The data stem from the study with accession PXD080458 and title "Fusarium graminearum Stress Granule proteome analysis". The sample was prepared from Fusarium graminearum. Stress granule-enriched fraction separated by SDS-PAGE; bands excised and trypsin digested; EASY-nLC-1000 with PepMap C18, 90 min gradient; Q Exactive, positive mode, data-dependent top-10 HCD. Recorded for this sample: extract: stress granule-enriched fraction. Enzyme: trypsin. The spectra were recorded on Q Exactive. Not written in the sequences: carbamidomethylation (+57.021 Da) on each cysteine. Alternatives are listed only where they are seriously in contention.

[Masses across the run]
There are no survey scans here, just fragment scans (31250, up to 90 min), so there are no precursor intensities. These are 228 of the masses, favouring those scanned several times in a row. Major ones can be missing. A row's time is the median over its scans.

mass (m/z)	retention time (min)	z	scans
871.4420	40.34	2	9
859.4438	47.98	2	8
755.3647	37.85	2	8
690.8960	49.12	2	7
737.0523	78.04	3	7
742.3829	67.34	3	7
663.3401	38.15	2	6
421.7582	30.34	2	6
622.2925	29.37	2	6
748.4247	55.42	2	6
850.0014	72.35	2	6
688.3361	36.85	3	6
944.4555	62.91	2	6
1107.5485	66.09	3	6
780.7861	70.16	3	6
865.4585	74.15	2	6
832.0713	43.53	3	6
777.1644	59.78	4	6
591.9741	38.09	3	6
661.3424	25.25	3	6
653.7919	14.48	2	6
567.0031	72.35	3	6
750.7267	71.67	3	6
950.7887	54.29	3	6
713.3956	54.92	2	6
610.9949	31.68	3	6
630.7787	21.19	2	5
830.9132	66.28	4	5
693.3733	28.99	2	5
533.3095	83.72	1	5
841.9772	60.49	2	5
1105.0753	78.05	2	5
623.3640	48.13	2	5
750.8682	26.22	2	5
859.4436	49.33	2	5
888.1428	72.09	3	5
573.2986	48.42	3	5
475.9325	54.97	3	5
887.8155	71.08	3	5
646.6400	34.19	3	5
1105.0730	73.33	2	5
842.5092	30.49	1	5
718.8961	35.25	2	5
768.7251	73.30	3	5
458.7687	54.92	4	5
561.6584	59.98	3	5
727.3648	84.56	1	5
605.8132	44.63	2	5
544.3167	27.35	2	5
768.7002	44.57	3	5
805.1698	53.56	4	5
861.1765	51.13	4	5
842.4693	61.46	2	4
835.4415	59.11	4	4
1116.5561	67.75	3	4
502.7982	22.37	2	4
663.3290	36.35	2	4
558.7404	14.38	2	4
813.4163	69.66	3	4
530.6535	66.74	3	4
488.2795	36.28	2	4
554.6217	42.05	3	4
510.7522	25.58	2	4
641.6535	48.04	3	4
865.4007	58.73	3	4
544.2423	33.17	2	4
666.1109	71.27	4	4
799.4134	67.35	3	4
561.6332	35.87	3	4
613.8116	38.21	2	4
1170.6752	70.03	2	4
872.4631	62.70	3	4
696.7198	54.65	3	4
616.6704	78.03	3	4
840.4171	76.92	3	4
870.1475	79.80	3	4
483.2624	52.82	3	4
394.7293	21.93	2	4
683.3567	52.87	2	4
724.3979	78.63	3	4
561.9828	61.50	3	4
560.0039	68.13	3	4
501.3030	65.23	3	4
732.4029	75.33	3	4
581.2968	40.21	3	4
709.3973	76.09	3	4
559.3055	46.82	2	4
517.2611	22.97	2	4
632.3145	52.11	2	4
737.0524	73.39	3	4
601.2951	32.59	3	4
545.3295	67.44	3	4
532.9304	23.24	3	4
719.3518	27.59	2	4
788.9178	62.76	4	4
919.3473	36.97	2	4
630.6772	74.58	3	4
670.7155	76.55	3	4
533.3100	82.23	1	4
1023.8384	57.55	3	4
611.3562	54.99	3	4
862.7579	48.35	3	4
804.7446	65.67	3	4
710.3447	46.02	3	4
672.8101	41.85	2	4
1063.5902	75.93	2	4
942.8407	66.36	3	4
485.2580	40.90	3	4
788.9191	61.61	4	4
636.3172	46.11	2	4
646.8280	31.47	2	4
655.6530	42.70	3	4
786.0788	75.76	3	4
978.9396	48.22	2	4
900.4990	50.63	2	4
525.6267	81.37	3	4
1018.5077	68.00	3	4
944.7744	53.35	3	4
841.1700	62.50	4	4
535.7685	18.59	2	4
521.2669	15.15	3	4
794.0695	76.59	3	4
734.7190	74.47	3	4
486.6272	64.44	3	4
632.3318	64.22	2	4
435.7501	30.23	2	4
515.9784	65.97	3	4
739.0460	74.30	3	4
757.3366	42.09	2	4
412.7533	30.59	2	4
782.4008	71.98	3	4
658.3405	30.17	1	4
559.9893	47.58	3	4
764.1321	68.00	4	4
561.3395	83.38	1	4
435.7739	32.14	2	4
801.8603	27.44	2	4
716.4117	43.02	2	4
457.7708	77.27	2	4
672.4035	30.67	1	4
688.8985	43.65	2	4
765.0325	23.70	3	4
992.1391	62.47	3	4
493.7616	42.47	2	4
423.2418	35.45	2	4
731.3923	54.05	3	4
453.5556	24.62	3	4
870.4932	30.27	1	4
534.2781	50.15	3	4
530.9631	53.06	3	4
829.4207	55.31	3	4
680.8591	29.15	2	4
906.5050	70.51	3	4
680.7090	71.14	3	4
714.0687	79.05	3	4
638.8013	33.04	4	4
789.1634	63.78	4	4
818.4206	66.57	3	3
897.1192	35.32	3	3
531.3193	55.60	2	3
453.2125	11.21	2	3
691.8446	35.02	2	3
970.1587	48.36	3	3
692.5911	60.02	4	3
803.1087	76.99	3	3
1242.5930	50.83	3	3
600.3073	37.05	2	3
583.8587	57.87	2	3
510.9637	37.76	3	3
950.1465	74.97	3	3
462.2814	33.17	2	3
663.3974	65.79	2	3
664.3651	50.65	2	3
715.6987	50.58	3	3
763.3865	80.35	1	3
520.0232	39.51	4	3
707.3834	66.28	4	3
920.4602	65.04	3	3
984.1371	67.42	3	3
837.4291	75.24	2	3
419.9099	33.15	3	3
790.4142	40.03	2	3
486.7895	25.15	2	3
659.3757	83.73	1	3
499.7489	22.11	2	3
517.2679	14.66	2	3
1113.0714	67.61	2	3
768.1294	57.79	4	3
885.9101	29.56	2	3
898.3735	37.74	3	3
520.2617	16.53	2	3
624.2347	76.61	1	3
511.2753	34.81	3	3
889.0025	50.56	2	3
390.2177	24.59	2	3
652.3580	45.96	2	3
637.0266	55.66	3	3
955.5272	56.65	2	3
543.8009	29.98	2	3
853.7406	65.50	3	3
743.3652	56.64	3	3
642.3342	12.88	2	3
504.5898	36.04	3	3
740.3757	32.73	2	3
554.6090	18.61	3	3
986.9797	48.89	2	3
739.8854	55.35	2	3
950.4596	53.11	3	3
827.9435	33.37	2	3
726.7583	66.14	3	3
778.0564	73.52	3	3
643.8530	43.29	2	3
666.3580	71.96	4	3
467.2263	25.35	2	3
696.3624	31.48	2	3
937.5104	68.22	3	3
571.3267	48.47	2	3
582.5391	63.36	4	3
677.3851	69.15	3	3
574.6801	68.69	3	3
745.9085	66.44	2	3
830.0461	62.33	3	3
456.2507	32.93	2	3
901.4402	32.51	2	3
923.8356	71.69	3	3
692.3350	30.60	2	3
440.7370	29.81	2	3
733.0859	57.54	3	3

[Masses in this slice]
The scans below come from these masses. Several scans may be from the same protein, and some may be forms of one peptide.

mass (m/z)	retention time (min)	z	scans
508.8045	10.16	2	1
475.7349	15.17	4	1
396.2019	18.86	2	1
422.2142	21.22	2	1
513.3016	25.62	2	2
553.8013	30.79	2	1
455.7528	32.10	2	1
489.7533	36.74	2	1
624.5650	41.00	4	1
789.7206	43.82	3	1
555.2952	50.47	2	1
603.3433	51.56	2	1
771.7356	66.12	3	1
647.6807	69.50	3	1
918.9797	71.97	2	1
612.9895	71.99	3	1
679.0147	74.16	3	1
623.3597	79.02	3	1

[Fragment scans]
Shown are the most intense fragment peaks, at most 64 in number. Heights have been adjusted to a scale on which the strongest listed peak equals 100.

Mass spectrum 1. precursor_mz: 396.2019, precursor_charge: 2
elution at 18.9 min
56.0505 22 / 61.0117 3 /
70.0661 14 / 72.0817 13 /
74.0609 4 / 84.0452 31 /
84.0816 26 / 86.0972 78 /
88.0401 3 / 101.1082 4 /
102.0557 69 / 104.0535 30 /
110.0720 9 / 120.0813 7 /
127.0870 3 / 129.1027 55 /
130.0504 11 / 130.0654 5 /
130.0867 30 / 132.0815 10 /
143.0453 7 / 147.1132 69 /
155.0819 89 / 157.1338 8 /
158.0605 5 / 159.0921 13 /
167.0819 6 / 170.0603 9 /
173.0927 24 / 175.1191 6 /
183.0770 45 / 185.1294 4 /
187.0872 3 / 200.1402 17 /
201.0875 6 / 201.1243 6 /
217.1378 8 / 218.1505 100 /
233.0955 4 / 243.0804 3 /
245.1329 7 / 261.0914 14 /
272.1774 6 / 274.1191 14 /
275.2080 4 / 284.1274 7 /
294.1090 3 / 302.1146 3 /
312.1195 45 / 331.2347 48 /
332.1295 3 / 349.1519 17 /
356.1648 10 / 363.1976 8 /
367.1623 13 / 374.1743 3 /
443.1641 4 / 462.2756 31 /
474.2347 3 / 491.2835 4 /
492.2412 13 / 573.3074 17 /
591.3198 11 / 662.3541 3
Suggested sequence: EAEMLAK (confidence 0.99)
Source protein: Small ribosomal subunit protein mS41 (FUG_LOCUS343164, A0A4E9DUH0, Gibberella zeae)
Fragment ions:
84.0452 Imm-E-H2O
84.0816 Imm-K-NH3
86.0972 Imm-L/I
101.1082 Imm-K
102.0557 a1
104.0535 Imm-M
129.1027 y1-H2O
130.0867 y1-NH3
147.1132 y1
157.1338 int. LA-CO
173.0927 a2
183.0770 b2-H2O
185.1294 int. LA
200.1402 y2-H2O
201.0875 b2
201.1243 y2-NH3
217.1378 int. ML-CO
218.1505 y2
233.0955 int. EM-CO
243.0804 int. EM-H2O
245.1329 int. ML
261.0914 int. EM
312.1195 b3-H2O
331.2347 y3
332.1295 int. AEM
356.1648 int. EML-H2O
374.1743 int. EML
443.1641 b4-H2O
462.2756 y4
573.3074 y5-H2O
591.3198 y5
662.3541 y6

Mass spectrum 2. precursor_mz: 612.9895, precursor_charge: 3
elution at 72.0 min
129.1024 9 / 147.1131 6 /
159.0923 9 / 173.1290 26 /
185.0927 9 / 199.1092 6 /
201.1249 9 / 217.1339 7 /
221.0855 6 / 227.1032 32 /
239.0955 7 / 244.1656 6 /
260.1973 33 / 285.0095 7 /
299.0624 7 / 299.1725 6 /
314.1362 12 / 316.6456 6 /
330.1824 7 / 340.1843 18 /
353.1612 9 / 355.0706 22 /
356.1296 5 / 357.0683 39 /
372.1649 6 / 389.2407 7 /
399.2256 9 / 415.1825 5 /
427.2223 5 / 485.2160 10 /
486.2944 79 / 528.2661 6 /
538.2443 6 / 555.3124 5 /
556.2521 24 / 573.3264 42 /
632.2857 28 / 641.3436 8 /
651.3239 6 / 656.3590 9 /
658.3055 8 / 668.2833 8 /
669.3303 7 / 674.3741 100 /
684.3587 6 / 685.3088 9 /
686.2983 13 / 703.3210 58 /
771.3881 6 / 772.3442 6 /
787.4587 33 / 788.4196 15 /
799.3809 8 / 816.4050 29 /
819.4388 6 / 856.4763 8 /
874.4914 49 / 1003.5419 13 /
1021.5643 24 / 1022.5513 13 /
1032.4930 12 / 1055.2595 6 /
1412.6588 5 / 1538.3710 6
Suggested sequence: FPSWNALFSLTSPELK (confidence 0.99)
Source protein: Small ribosomal subunit protein mS41 (FUG_LOCUS343164, A0A4E9DUH0, Gibberella zeae)
Fragment ions:
129.1024 y1-H2O
147.1131 y1
159.0923 Imm-W
173.1290 int. SL-CO
185.0927 int. PS
199.1092 int. PE-CO
201.1249 int. SL
217.1339 a2
227.1032 int. PE
260.1973 y2
299.1725 int. NAL
314.1362 int. SPE
372.1649 int. WNA
389.2407 y3
399.2256 int. LTSP
415.1825 int. TSPE
427.2223 int. SPEL
485.2160 int. PSWN
486.2944 y4
555.3124 y5-H2O
556.2521 int. PSWNA
573.3264 y5
632.2857 b5
656.3590 y6-H2O
674.3741 y6
685.3088 b6-H2O
686.2983 b6-NH3
703.3210 b6
787.4587 y7
799.3809 b7-NH3
816.4050 b7
856.4763 y8-H2O
874.4914 y8
1003.5419 y9-H2O
1021.5643 y9
1032.4930 b9-H2O

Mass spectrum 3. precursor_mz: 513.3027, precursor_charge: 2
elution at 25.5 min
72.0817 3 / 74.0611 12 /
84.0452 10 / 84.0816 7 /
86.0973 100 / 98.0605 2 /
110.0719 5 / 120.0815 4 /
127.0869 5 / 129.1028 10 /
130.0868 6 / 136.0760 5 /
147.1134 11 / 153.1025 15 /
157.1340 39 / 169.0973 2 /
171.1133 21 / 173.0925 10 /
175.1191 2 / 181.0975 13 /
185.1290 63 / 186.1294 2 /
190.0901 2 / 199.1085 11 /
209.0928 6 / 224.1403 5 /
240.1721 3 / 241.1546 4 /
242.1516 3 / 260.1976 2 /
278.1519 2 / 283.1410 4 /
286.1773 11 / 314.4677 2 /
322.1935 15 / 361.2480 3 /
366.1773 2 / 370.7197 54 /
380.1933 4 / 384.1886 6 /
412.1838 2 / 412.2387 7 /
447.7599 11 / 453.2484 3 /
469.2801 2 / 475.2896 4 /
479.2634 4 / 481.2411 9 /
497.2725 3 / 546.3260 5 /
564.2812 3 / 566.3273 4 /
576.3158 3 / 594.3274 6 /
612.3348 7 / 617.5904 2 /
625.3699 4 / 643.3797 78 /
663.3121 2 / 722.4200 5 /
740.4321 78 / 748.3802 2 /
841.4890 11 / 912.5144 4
Suggested sequence: IATPPANTLK (confidence 0.99)
Source protein: Small ribosomal subunit protein mS41 (FUG_LOCUS343164, A0A4E9DUH0, Gibberella zeae)
Fragment ions:
74.0611 Imm-T
84.0816 Imm-K-NH3
86.0973 Imm-L/I
129.1028 y1-H2O
130.0868 y1-NH3
147.1134 y1
157.1340 a2
169.0973 int. PA
171.1133 int. TP-CO
173.0925 int. AT
181.0975 int. TP-H2O
185.1290 b2
199.1085 int. TP
260.1976 y2
283.1410 int. PAN
286.1773 b3
322.1935 y6++
361.2480 y3
370.7197 y7++
380.1933 int. PPAN
384.1886 int. PANT
412.2387 y8-H2O++
447.7599 y9-H2O++
475.2896 y4
481.2411 int. PPANT
497.2725 int. PANTL
546.3260 y5
594.3274 int. PPANTL
625.3699 y6-H2O
643.3797 y6
722.4200 y7-H2O
740.4321 y7
841.4890 y8
912.5144 y9

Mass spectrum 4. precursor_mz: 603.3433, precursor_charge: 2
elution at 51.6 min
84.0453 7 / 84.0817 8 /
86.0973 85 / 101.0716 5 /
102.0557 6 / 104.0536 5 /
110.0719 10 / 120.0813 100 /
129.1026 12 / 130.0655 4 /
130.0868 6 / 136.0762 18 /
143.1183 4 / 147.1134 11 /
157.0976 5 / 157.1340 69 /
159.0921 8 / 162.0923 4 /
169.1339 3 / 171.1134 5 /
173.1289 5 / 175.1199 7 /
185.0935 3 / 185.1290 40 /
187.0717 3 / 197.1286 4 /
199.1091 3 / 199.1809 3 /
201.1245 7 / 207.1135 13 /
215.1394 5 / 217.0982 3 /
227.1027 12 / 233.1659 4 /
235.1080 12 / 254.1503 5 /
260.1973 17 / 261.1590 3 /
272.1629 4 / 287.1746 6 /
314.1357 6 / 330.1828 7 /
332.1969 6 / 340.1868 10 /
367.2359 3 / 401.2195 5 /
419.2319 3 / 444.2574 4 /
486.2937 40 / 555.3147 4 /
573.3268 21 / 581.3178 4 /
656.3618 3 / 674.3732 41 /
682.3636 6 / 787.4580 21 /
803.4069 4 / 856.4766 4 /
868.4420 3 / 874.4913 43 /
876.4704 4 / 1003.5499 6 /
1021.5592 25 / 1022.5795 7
Against scan 2, this peptide measures about 631.27 Da lighter. Recurring here: scan 2's y1, y2, y4, y5, y6, y7, y8 and y9. Moved by the same mass: that scan's b7 to 185.1290 (b2 here).
Suggested sequence: ALFSLTSPELK (confidence 0.99)
Source protein: Small ribosomal subunit protein mS41 (FUG_LOCUS343164, A0A4E9DUH0, Gibberella zeae)
Fragment ions:
84.0453 Imm-E-H2O
84.0817 Imm-K-NH3
86.0973 Imm-L/I
102.0557 Imm-E
120.0813 Imm-F
129.1026 y1-H2O
130.0868 y1-NH3
147.1134 y1
157.0976 int. SP-CO
157.1340 a2
173.1289 int. SL-CO
185.0935 int. SP
185.1290 b2
197.1286 int. LT-H2O
199.1091 int. PE-CO
201.1245 int. SL
207.1135 int. FS-CO
215.1394 int. LT
217.0982 int. FS-H2O
227.1027 int. PE
233.1659 int. LF-CO
235.1080 int. FS
260.1973 y2
261.1590 int. LF
314.1357 int. SPE
332.1969 b3
340.1868 int. PEL
401.2195 b4-H2O
419.2319 b4
486.2937 y4
555.3147 y5-H2O
573.3268 y5
656.3618 y6-H2O
674.3732 y6
787.4580 y7
856.4766 y8-H2O
874.4913 y8
1003.5499 y9-H2O
1021.5592 y9

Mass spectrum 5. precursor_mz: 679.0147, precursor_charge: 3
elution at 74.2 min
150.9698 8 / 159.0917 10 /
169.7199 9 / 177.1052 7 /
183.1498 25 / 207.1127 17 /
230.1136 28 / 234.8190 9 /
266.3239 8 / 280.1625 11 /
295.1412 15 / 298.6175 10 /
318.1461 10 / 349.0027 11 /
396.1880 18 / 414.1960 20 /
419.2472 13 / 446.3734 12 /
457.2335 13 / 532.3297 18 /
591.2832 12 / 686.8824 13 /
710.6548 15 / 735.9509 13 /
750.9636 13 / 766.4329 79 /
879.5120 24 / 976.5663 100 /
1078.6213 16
Suggested sequence: FSTYFPSQTPLSFILMR (confidence 0.90)
Source protein: ATP-dependent RNA helicase SUV3, mitochondrial (MDCFG202_LOCUS214271, A0A9N8WNM0, Gibberella zeae)
Fragment ions:
207.1127 a2
230.1136 int. QT
318.1461 b3-H2O
419.2472 y3
532.3297 y4
766.4329 y6
879.5120 y7
976.5663 y8

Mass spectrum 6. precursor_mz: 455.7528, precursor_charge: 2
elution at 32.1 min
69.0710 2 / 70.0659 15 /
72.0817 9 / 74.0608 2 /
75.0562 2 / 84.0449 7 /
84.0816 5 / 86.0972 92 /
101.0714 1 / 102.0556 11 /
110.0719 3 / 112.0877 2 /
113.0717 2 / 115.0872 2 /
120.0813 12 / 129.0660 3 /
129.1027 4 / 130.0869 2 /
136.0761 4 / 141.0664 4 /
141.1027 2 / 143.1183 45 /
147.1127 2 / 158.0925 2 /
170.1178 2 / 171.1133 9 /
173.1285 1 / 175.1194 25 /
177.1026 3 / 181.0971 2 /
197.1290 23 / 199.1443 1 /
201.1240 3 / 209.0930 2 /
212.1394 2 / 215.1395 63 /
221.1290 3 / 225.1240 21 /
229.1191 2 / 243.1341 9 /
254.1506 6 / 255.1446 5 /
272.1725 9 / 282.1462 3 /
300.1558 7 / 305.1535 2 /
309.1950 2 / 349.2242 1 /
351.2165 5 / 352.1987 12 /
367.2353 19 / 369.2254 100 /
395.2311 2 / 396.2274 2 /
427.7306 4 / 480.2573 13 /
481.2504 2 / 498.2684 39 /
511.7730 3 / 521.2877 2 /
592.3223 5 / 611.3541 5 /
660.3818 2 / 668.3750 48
Suggested sequence: ELGIEPPR (confidence 0.99)
Source protein: Small ribosomal subunit protein mS41 (FUG_LOCUS343164, A0A4E9DUH0, Gibberella zeae)
Fragment ions:
70.0659 Imm-P
84.0449 Imm-E-H2O
86.0972 Imm-L/I
102.0556 a1
112.0877 Imm-R-NH3
143.1183 int. LG-CO
158.0925 y1-NH3
171.1133 int. LG
175.1194 y1
215.1395 a2
225.1240 b2-H2O
243.1341 b2
255.1446 y2-NH3
272.1725 y2
282.1462 b3-H2O
300.1558 b3
351.2165 y3-H2O
352.1987 y3-NH3
369.2254 y3
395.2311 b4-H2O
480.2573 y4-H2O
498.2684 y4
611.3541 y5
668.3750 y6

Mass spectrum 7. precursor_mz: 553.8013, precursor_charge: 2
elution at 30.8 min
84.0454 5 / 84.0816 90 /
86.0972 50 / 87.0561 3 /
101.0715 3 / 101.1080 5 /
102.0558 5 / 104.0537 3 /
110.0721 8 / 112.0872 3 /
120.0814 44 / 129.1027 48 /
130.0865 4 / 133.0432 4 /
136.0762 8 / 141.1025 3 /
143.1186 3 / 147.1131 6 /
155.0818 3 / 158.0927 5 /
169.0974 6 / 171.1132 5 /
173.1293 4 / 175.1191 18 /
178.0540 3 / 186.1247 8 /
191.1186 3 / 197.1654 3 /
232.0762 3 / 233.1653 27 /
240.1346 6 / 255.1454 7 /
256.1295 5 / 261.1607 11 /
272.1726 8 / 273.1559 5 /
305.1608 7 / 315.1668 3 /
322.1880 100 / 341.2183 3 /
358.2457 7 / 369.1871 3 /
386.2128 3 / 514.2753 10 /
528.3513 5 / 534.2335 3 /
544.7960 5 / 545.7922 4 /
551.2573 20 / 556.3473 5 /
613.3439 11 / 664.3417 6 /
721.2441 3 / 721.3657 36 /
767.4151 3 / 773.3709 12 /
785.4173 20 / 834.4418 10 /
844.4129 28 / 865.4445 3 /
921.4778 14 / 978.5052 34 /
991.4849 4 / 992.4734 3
Suggested sequence: KGSLGIGGDFR (confidence 0.99)
Source protein: Small ribosomal subunit protein mS41 (FUG_LOCUS343164, A0A4E9DUH0, Gibberella zeae)
Fragment ions:
84.0816 Imm-K-NH3
86.0972 Imm-L/I
101.1080 a1
112.0872 Imm-R-NH3
120.0814 Imm-F
143.1186 int. LG-CO
158.0927 y1-NH3
169.0974 b2-NH3
171.1132 int. LG
175.1191 y1
186.1247 b2
255.1454 b3-H2O
256.1295 b3-NH3
273.1559 b3
305.1608 y2-NH3
315.1668 int. GSLG
322.1880 y2
341.2183 int. LGIG
528.3513 a6
534.2335 y5-NH3
544.7960 prec-H2O++
551.2573 y5
556.3473 b6
664.3417 y6
721.3657 y7
767.4151 b9-H2O
785.4173 b9
834.4418 y8
921.4778 y9
978.5052 y10

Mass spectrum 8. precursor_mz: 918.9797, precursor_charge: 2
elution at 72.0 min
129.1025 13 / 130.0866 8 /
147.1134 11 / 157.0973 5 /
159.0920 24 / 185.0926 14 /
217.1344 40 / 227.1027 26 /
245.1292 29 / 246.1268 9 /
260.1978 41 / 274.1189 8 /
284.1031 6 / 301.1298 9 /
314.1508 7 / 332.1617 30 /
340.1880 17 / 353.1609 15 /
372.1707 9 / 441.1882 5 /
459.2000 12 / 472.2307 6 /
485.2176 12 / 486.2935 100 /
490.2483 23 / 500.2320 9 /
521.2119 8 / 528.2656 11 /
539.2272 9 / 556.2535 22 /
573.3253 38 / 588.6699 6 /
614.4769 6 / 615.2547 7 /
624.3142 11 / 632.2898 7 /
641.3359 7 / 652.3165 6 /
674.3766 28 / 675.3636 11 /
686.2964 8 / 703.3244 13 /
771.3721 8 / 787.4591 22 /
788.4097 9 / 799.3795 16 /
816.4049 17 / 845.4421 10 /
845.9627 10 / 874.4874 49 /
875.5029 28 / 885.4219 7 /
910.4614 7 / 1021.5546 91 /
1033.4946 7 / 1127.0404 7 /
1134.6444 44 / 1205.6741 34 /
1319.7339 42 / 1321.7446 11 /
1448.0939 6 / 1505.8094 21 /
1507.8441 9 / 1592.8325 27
Same neutral mass as scan 2, at another charge and at about the same time. Recurring here: scan 2's y1, y2, y4, y5, y6, y7, y8 and y9.
Suggested sequence: FPSWNALFSLTSPELK (confidence 0.99)
Source protein: Small ribosomal subunit protein mS41 (FUG_LOCUS343164, A0A4E9DUH0, Gibberella zeae)
Fragment ions:
129.1025 y1-H2O
130.0866 y1-NH3
147.1134 y1
157.0973 int. PS-CO
159.0920 Imm-W
185.0926 int. PS
217.1344 a2
227.1027 int. PE
245.1292 b2
246.1268 int. SW-CO
260.1978 y2
274.1189 int. SW
301.1298 int. WN
314.1508 b3-H2O
332.1617 b3
340.1880 int. PEL
372.1707 int. WNA
459.2000 int. SWNA
485.2176 int. PSWN
486.2935 y4
500.2320 b4-H2O
556.2535 int. PSWNA
573.3253 y5
615.2547 b5-NH3
632.2898 b5
674.3766 y6
686.2964 b6-NH3
703.3244 b6
787.4591 y7
788.4097 y14-NH3++
799.3795 b7-NH3
816.4049 b7
845.4421 y15++
874.4874 y8
910.4614 prec-NH3++
1021.5546 y9
1033.4946 b9-NH3
1134.6444 y10
1205.6741 y11
1319.7339 y12
1505.8094 y13
1592.8325 y14

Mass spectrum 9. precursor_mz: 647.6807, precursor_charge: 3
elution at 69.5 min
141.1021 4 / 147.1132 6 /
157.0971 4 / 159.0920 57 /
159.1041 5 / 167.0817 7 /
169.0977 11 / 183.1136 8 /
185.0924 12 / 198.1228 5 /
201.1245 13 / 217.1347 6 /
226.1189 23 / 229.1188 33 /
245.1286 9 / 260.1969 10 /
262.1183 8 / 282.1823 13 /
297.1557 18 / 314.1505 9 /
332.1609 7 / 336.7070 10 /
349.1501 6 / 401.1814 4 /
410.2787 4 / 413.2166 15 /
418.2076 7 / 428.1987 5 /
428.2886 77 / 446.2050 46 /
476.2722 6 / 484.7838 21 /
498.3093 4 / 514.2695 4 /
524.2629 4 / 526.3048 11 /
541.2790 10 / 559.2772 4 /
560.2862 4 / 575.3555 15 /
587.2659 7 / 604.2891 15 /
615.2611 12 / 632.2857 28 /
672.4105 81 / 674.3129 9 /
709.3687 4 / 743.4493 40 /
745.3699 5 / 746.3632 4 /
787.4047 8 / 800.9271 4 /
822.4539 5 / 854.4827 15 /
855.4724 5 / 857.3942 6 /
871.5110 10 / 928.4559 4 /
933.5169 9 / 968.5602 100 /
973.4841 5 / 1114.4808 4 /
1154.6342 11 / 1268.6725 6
Suggested sequence: LDIPSFNWPQAPFPALK (confidence 0.99)
Source protein: 4-aminobutyrate aminotransferase (FUG_LOCUS103963, A0A4E9DUQ8, Gibberella zeae)
Fragment ions:
141.1021 int. AP-CO
147.1132 y1
157.0971 int. PS-CO
159.0920 Imm-W
167.0817 int. PS-H2O
169.0977 int. AP
185.0924 int. PS
198.1228 int. PQ-CO
201.1245 a2
217.1347 int. PF-CO
226.1189 int. PQ
229.1188 b2
245.1286 int. PF
260.1969 y2
262.1183 int. FN
282.1823 int. PAL
297.1557 int. PQA
314.1505 int. PSF-H2O
332.1609 int. PSF
336.7070 y6++
349.1501 int. SFN
410.2787 y4-H2O
413.2166 int. APFP
428.2886 y4
446.2050 int. PSFN
476.2722 y9-NH3++
484.7838 y9++
526.3048 int. PFPAL
541.2790 int. PQAPF
575.3555 y5
632.2857 int. PSFNW
672.4105 y6
743.4493 y7
787.4047 b7
854.4827 y8-NH3
871.5110 y8
968.5602 y9
973.4841 b8
1154.6342 y10
1268.6725 y11

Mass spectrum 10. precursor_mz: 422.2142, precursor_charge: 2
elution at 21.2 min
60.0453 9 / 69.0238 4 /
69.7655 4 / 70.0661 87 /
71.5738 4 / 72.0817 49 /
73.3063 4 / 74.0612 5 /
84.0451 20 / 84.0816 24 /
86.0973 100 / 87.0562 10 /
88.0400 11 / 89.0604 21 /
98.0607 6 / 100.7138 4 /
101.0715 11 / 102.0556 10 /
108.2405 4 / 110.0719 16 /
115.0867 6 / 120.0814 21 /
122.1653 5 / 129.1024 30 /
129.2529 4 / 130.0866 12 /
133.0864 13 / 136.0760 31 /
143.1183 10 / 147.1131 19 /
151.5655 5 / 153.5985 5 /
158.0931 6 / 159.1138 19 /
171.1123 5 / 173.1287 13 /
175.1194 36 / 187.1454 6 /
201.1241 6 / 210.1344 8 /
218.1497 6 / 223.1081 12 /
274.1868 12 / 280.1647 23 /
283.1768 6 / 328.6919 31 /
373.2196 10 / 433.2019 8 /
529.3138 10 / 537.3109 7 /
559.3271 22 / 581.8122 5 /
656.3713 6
Suggested sequence: no peptide assigned

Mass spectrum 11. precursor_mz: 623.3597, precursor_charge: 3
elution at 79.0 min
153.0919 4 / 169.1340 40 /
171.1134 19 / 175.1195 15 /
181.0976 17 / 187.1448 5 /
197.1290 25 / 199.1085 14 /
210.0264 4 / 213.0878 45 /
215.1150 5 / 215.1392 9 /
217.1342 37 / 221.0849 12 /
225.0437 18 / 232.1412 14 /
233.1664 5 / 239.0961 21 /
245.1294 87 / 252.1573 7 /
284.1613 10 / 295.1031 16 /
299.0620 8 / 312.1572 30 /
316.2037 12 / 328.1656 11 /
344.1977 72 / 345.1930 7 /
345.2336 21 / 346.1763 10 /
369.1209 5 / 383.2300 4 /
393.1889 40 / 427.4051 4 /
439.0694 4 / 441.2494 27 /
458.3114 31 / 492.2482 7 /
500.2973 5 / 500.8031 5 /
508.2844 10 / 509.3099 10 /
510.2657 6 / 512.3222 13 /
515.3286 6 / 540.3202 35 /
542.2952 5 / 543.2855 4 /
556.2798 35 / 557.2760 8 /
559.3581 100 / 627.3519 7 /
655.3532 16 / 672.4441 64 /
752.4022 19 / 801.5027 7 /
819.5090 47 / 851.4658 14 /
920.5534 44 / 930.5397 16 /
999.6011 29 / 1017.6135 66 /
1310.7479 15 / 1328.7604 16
Suggested sequence: PVPFVPDVPTFLTLIGR (confidence 0.99)
Source protein: Small ribosomal subunit protein mS41 (FUG_LOCUS343164, A0A4E9DUH0, Gibberella zeae)
Fragment ions:
169.1340 a2
171.1134 int. IG
175.1195 y1
181.0976 int. PT-H2O
187.1448 int. LT-CO
197.1290 b2
199.1085 int. PT
213.0878 int. PD
215.1150 y2-NH3
215.1392 int. LT
217.1342 int. PF-CO
232.1412 y2
245.1294 int. PF
312.1572 int. VPD
328.1656 int. PTF-H2O
344.1977 int. VPF
346.1763 int. PTF
441.2494 b4
458.3114 y4
509.3099 y9++
512.3222 a5
540.3202 b5
556.2798 int. PFVPD
559.3581 y5
672.4441 y6
752.4022 b7
801.5027 y7-H2O
819.5090 y7
851.4658 b8
920.5534 y8
999.6011 y9-H2O
1017.6135 y9
1310.7479 y12-H2O
1328.7604 y12

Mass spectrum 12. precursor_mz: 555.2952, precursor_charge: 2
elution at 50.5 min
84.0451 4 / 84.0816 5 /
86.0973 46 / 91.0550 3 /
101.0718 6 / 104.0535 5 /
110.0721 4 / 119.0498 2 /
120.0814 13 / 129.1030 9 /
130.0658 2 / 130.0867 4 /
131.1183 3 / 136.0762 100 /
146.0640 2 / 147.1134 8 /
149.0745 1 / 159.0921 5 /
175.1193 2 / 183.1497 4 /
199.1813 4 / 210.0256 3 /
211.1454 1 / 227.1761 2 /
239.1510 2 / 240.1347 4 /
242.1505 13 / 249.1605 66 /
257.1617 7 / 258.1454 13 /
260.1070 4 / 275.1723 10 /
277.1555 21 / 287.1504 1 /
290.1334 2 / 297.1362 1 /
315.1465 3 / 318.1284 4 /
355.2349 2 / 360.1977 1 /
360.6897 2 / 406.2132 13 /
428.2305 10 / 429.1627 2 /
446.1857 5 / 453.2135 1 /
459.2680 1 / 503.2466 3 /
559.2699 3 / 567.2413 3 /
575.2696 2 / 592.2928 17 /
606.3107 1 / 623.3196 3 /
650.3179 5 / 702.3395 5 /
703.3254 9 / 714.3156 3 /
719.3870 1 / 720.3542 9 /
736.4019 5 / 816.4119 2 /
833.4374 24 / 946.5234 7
Suggested sequence: YLLQWMQK (confidence 0.99)
Source protein: Small ribosomal subunit protein mS41 (FUG_LOCUS343164, A0A4E9DUH0, Gibberella zeae)
Fragment ions:
84.0451 Imm-Q-NH3
84.0816 Imm-K-NH3
86.0973 Imm-L/I
101.0718 Imm-Q
104.0535 Imm-M
129.1030 y1-H2O
130.0867 y1-NH3
136.0762 Imm-Y
147.1134 y1
159.0921 Imm-W
199.1813 int. LL-CO
227.1761 int. LL
242.1505 int. LQ
249.1605 a2
257.1617 y2-H2O
258.1454 y2-NH3
260.1070 int. MQ
275.1723 y2
277.1555 b2
287.1504 int. QW-CO
290.1334 int. WM-CO
315.1465 int. QW
318.1284 int. WM
355.2349 int. LLQ
406.2132 y3
428.2305 int. LQW
446.1857 int. QWM
559.2699 int. LQWM
575.2696 y4-NH3
592.2928 y4
703.3254 y5-NH3
720.3542 y5
816.4119 y6-NH3
833.4374 y6
946.5234 y7

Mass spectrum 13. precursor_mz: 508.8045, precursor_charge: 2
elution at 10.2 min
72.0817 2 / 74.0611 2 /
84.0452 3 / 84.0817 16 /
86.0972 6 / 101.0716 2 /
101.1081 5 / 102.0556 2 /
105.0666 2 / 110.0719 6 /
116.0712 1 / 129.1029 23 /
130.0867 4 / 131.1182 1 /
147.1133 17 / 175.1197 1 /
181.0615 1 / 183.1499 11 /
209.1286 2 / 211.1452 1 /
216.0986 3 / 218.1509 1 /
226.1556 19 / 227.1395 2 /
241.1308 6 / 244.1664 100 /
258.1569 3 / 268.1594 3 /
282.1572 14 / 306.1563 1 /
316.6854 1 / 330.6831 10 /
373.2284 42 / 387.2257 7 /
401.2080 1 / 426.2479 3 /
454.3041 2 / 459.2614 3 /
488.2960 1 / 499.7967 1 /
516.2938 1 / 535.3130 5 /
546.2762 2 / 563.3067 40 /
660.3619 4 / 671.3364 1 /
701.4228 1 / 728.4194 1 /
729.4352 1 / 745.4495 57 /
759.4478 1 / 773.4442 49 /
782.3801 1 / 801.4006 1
Suggested sequence: TRPAHPIPK (confidence 0.99)
Source protein: Small ribosomal subunit protein mS41 (FUG_LOCUS343164, A0A4E9DUH0, Gibberella zeae)
Fragment ions:
74.0611 a1
84.0817 Imm-K-NH3
86.0972 Imm-L/I
101.1081 Imm-K
110.0719 Imm-H
129.1029 y1-H2O
130.0867 y1-NH3
147.1133 y1
183.1499 int. PI-CO
211.1452 int. PI
226.1556 y2-H2O
227.1395 y2-NH3
241.1308 b2-NH3
244.1664 y2
258.1569 b2
282.1572 b5++
306.1563 int. PAH
330.6831 b6++
387.2257 b7++
426.2479 b4
454.3041 y4
499.7967 prec-H2O++
516.2938 int. PAHPI
535.3130 a5
546.2762 b5-NH3
563.3067 b5
660.3619 b6
745.4495 a7
759.4478 y7
773.4442 b7

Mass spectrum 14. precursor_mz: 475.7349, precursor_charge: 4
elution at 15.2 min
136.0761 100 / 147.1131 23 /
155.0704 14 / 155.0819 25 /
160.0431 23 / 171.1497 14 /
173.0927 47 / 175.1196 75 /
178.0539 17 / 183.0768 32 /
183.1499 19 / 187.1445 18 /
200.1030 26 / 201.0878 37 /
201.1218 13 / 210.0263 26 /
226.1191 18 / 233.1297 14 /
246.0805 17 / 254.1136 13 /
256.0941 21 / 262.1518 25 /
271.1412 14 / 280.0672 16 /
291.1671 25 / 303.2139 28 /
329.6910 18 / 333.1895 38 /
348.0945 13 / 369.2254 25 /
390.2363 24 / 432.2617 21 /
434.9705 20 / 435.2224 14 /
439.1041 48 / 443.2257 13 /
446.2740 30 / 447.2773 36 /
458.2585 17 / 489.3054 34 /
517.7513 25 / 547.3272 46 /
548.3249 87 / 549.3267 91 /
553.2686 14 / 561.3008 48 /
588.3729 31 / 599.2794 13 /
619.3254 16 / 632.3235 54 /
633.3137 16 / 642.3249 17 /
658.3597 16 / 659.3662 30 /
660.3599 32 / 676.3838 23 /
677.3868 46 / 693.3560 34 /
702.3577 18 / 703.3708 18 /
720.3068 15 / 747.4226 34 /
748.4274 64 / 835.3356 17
Suggested sequence: YPLKDHAEENAAEEKR (confidence 0.90)
Source protein: 4-aminobutyrate aminotransferase (FUG_LOCUS103963, A0A4E9DUQ8, Gibberella zeae)
Fragment ions:
136.0761 Imm-Y
175.1196 y1
233.1297 a2
303.2139 y2
432.2617 y3
434.9705 y15++++
435.2224 y15++++ isotope
561.3008 y4
599.2794 b10++
703.3708 y6

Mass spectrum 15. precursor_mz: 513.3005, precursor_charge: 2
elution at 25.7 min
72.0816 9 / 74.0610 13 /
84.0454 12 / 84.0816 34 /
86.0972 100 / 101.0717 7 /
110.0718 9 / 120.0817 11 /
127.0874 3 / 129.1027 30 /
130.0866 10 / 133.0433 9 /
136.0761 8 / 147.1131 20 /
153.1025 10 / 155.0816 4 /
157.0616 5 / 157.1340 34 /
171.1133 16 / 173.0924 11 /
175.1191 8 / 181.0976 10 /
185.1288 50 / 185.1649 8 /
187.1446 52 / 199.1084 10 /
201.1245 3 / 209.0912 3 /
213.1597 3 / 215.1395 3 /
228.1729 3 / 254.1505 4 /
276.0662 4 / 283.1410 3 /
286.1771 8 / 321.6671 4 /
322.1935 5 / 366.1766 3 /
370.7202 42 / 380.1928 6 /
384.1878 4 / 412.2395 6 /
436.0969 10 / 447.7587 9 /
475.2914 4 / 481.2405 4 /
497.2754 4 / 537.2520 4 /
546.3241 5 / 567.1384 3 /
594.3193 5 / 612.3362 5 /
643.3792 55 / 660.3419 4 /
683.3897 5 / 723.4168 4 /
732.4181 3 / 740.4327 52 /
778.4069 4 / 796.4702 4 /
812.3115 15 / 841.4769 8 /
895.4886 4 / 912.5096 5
The same precursor as scan 3 and at about the same time. Shared peaks include scan 3's y4, y5, y6, y6++, y7, y7++, y8 and y9.
Suggested sequence: IATPPANTLK (confidence 0.90)
Source protein: Small ribosomal subunit protein mS41 (FUG_LOCUS343164, A0A4E9DUH0, Gibberella zeae)
Fragment ions:
74.0610 Imm-T
84.0816 Imm-K-NH3
86.0972 Imm-L/I
129.1027 y1-H2O
130.0866 y1-NH3
147.1131 y1
155.0816 int. AT-H2O
157.1340 a2
171.1133 int. TP-CO
173.0924 int. AT
181.0976 int. TP-H2O
185.1288 b2
187.1446 int. TL-CO
199.1084 int. TP
215.1395 int. TL
283.1410 int. PAN
286.1771 b3
322.1935 y6++
370.7202 y7++
380.1928 int. PPAN
384.1878 int. PANT
412.2395 y8-H2O++
447.7587 y9-H2O++
475.2914 y4
481.2405 int. PPANT
497.2754 int. PANTL
546.3241 y5
643.3792 y6
740.4327 y7
841.4769 y8
895.4886 y9-NH3
912.5096 y9

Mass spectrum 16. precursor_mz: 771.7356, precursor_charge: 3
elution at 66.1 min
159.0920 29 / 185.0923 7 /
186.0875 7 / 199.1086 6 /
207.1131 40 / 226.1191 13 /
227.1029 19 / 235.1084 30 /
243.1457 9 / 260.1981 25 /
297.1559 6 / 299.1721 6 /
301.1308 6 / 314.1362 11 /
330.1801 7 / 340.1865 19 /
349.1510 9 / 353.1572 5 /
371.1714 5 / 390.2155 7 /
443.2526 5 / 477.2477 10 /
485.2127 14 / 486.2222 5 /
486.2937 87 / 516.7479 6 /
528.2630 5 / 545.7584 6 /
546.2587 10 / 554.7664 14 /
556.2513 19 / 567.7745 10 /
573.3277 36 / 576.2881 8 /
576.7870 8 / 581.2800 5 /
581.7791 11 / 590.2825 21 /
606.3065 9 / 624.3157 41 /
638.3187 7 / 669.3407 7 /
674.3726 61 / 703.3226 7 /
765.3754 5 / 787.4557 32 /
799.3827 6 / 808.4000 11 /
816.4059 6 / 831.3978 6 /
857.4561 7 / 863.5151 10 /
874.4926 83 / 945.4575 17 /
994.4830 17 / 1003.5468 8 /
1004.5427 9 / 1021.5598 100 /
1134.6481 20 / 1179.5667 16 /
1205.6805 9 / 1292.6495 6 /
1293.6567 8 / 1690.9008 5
Relative to scan 2, the neutral mass is about 476.24 Da heavier. Recurring here: that scan's y2, y4, y5, y6, y7, y8 and y9. Moved by the same mass: that scan's b6 to 1179.5667 (b10 here), b7 to 1292.6495 (b11 here).
Suggested sequence: YANKFPSWNALFSLTSPELK (confidence 0.99)
Source protein: Small ribosomal subunit protein mS41 (FUG_LOCUS343164, A0A4E9DUH0, Gibberella zeae)
Fragment ions:
159.0920 Imm-W
185.0923 int. PS
186.0875 int. AN
199.1086 int. PE-CO
207.1131 a2
227.1029 int. PE
235.1084 b2
243.1457 int. NK
260.1981 y2
299.1721 int. NAL
301.1308 int. WN
314.1362 int. SPE
340.1865 int. PEL
349.1510 b3
371.1714 int. PSW
390.2155 int. NKF
477.2477 b4
485.2127 int. PSWN
486.2937 y4
545.7584 b9-H2O++
546.2587 b9-NH3++
554.7664 b9++
556.2513 int. PSWNA
573.3277 y5
581.2800 b10-H2O++
581.7791 b10-NH3++
590.2825 b10++
606.3065 b5-H2O
624.3157 b5
638.3187 b11-NH3++
669.3407 int. PSWNAL
674.3726 y6
787.4557 y7
808.4000 b7
857.4561 y8-NH3
874.4926 y8
994.4830 b8
1003.5468 y9-H2O
1004.5427 y9-NH3
1021.5598 y9
1134.6481 y10
1179.5667 b10
1205.6805 y11
1292.6495 b11
1293.6567 b11 isotope

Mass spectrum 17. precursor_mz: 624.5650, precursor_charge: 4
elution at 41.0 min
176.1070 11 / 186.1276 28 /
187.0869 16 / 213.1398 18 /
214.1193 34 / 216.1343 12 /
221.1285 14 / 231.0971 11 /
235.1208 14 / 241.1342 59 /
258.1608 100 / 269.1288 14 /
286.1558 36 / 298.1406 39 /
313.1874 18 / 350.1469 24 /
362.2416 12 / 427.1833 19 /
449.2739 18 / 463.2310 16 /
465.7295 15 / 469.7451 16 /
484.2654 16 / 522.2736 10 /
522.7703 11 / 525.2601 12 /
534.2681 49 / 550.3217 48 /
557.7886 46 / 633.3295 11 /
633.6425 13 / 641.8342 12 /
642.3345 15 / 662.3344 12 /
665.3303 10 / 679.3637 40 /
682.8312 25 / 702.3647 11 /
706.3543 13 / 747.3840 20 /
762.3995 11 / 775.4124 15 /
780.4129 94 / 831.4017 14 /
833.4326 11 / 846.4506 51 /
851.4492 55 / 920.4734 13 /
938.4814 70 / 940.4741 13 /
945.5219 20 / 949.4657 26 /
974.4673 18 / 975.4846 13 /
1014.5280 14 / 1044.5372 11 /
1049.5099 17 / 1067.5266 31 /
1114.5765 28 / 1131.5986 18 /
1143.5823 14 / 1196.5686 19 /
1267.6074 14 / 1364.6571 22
Suggested sequence: WVVNVPHDIAPAEESATETSSKK (confidence 0.99)
Source protein: Small ribosomal subunit protein mS41 (FUG_LOCUS343164, A0A4E9DUH0, Gibberella zeae)
Fragment ions:
214.1193 int. VN
216.1343 y4-H2O++
231.0971 int. TE
235.1208 int. PH
258.1608 a2
286.1558 b2
298.1406 int. PAE
313.1874 int. VVN
350.1469 int. PHD
362.2416 y3
427.1833 int. PAEE
449.2739 y4
463.2310 int. PHDI
465.7295 b8-NH3++
469.7451 y9++
522.2736 b9-NH3++
522.7703 b9-NH3++ isotope
525.2601 y10-H2O++
534.2681 y10++
550.3217 y5
557.7886 b10-NH3++
641.8342 b12-NH3++
642.3345 b12-NH3++ isotope
662.3344 y6-NH3
679.3637 y6
682.8312 y13++
706.3543 b13-NH3++
762.3995 y7-H2O
780.4129 y7
833.4326 y8-H2O
851.4492 y8
920.4734 y9-H2O
938.4814 y9
949.4657 y18++
1049.5099 y10-H2O
1067.5266 y10
1114.5765 b10-NH3
1131.5986 b10
1196.5686 y11
1267.6074 y12
1364.6571 y13

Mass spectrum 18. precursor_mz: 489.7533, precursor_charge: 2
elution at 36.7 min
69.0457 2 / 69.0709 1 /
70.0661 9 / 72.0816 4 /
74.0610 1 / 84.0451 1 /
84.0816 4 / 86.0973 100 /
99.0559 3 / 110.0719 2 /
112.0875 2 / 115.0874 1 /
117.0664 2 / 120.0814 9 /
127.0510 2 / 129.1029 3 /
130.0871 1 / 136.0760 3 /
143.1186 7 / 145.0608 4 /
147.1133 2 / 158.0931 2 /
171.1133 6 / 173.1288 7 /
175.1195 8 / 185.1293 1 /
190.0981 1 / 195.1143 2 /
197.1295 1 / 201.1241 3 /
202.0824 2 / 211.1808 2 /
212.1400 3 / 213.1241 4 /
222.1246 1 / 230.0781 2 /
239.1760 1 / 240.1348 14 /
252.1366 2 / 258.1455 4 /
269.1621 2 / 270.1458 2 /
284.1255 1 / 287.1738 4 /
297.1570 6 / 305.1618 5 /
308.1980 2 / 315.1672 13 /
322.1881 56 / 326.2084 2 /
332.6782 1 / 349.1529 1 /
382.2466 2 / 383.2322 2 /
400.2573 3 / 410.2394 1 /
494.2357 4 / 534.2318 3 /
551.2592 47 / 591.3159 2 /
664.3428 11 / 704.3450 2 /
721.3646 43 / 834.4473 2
Compared with scan 7, this peptide measures about 128.10 Da lighter. Recurring here: that scan's y1, y2, y5, y6, y7 and y8. Moved by the same mass: that scan's b3 to 145.0608 (b2 here).
Suggested sequence: GSLGIGGDFR (confidence 0.99)
Source protein: Small ribosomal subunit protein mS41 (FUG_LOCUS343164, A0A4E9DUH0, Gibberella zeae)
Fragment ions:
86.0973 Imm-L/I
112.0875 Imm-R-NH3
117.0664 a2
120.0814 Imm-F
127.0510 b2-H2O
143.1186 int. LG-CO
145.0608 b2
158.0931 y1-NH3
171.1133 int. LG
173.1288 int. SL-CO
175.1195 y1
201.1241 int. SL
230.0781 int. GGD
240.1348 b3-H2O
258.1455 b3
287.1738 a4
297.1570 b4-H2O
305.1618 y2-NH3
315.1672 b4
322.1881 y2
332.6782 y6++
410.2394 b5-H2O
494.2357 y4
534.2318 y5-NH3
551.2592 y5
664.3428 y6
704.3450 y7-NH3
721.3646 y7
834.4473 y8

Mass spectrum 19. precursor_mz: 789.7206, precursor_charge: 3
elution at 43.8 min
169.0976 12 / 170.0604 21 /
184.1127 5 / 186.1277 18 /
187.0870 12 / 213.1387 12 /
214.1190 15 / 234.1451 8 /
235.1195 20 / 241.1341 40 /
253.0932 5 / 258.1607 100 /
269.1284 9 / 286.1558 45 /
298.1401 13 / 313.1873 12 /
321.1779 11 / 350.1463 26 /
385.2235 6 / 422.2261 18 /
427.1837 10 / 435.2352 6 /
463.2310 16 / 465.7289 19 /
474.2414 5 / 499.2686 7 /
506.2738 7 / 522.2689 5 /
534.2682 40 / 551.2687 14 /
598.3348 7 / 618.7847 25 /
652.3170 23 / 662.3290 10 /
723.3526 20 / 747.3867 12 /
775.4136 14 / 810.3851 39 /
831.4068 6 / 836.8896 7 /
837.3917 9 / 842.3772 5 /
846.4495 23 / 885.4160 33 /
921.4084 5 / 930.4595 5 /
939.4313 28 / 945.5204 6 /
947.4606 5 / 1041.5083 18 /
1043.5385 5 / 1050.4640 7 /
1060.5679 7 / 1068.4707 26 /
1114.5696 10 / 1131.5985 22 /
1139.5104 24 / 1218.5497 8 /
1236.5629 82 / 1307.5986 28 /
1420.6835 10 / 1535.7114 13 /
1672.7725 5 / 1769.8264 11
Compared with scan 17, this peptide measures about 128.09 Da lighter. Shared peaks include that scan's b2 and b10. Moved by the same mass: that scan's y3 to 234.1451 (y2 here), y4 to 321.1779 (y3 here), y5 to 422.2261 (y4 here), y6 to 551.2687 (y5 here), y7 to 652.3170 (y6 here).
Suggested sequence: WVVNVPHDIAPAEESATETSSK (confidence 0.99)
Source protein: Small ribosomal subunit protein mS41 (FUG_LOCUS343164, A0A4E9DUH0, Gibberella zeae)
Fragment ions:
169.0976 int. AP
214.1190 int. VN
234.1451 y2
235.1195 int. PH
253.0932 int. HD
258.1607 a2
286.1558 b2
298.1401 int. PAE
313.1873 int. VVN
321.1779 y3
350.1463 int. PHD
385.2235 b3
422.2261 y4
427.1837 int. PAEE
463.2310 int. PHDI
465.7289 b8-NH3++
474.2414 b8++
499.2686 b4
522.2689 b9-NH3++
534.2682 int. PHDIA
551.2687 y5
598.3348 b5
618.7847 y12++
652.3170 y6
723.3526 y7
810.3851 y8
836.8896 y16++
837.3917 y16++ isotope
885.4160 y17++
939.4313 y9
1041.5083 y20++
1043.5385 b9-NH3
1050.4640 y10-H2O
1060.5679 b9
1068.4707 y10
1114.5696 b10-NH3
1131.5985 b10
1139.5104 y11
1218.5497 y12-H2O
1236.5629 y12
1307.5986 y13
1420.6835 y14
1535.7114 y15
1672.7725 y16
1769.8264 y17

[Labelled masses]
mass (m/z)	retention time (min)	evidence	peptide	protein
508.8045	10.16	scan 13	TRPAHPIPK	Small ribosomal subunit protein mS41 (A0A4E9DUH0)
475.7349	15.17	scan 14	YPLKDHAEENAAEEKR	4-aminobutyrate aminotransferase (A0A4E9DUQ8)
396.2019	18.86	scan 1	EAEMLAK	Small ribosomal subunit protein mS41 (A0A4E9DUH0)
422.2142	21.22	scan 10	unknown	-
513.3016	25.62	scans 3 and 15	IATPPANTLK	Small ribosomal subunit protein mS41 (A0A4E9DUH0)
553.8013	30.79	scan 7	KGSLGIGGDFR	Small ribosomal subunit protein mS41 (A0A4E9DUH0)
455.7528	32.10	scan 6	ELGIEPPR	Small ribosomal subunit protein mS41 (A0A4E9DUH0)
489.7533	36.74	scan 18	GSLGIGGDFR	Small ribosomal subunit protein mS41 (A0A4E9DUH0)
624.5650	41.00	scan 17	WVVNVPHDIAPAEESATETSSKK	Small ribosomal subunit protein mS41 (A0A4E9DUH0)
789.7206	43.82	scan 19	WVVNVPHDIAPAEESATETSSK	Small ribosomal subunit protein mS41 (A0A4E9DUH0)
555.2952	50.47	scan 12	YLLQWMQK	Small ribosomal subunit protein mS41 (A0A4E9DUH0)
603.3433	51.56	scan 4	ALFSLTSPELK	Small ribosomal subunit protein mS41 (A0A4E9DUH0)
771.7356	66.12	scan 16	YANKFPSWNALFSLTSPELK	Small ribosomal subunit protein mS41 (A0A4E9DUH0)
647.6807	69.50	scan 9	LDIPSFNWPQAPFPALK	4-aminobutyrate aminotransferase (A0A4E9DUQ8)
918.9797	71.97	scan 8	FPSWNALFSLTSPELK	Small ribosomal subunit protein mS41 (A0A4E9DUH0)
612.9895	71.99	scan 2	FPSWNALFSLTSPELK	Small ribosomal subunit protein mS41 (A0A4E9DUH0)
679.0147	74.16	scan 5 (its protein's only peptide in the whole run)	FSTYFPSQTPLSFILMR	ATP-dependent RNA helicase SUV3, mitochondrial (A0A9N8WNM0) (rests on one peptide)
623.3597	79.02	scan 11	PVPFVPDVPTFLTLIGR	Small ribosomal subunit protein mS41 (A0A4E9DUH0)

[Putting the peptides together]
- Scans 1, 2, 3, 4, 6, 7, 8, 11, 12, 13, 15, 16, 17, 18 and 19: 13 peptides of Small ribosomal subunit protein mS41 (FUG_LOCUS343164, A0A4E9DUH0, Gibberella zeae). These scans cover residues 65-90, 95-122, 126-133, 136-146, 157-166, 170-192 and 273-279 of its 280 residues.
- Scans 9 and 14: 2 peptides of 4-aminobutyrate aminotransferase (FUG_LOCUS103963, A0A4E9DUQ8, Gibberella zeae). These scans cover residues 199-231 of its 459 residues.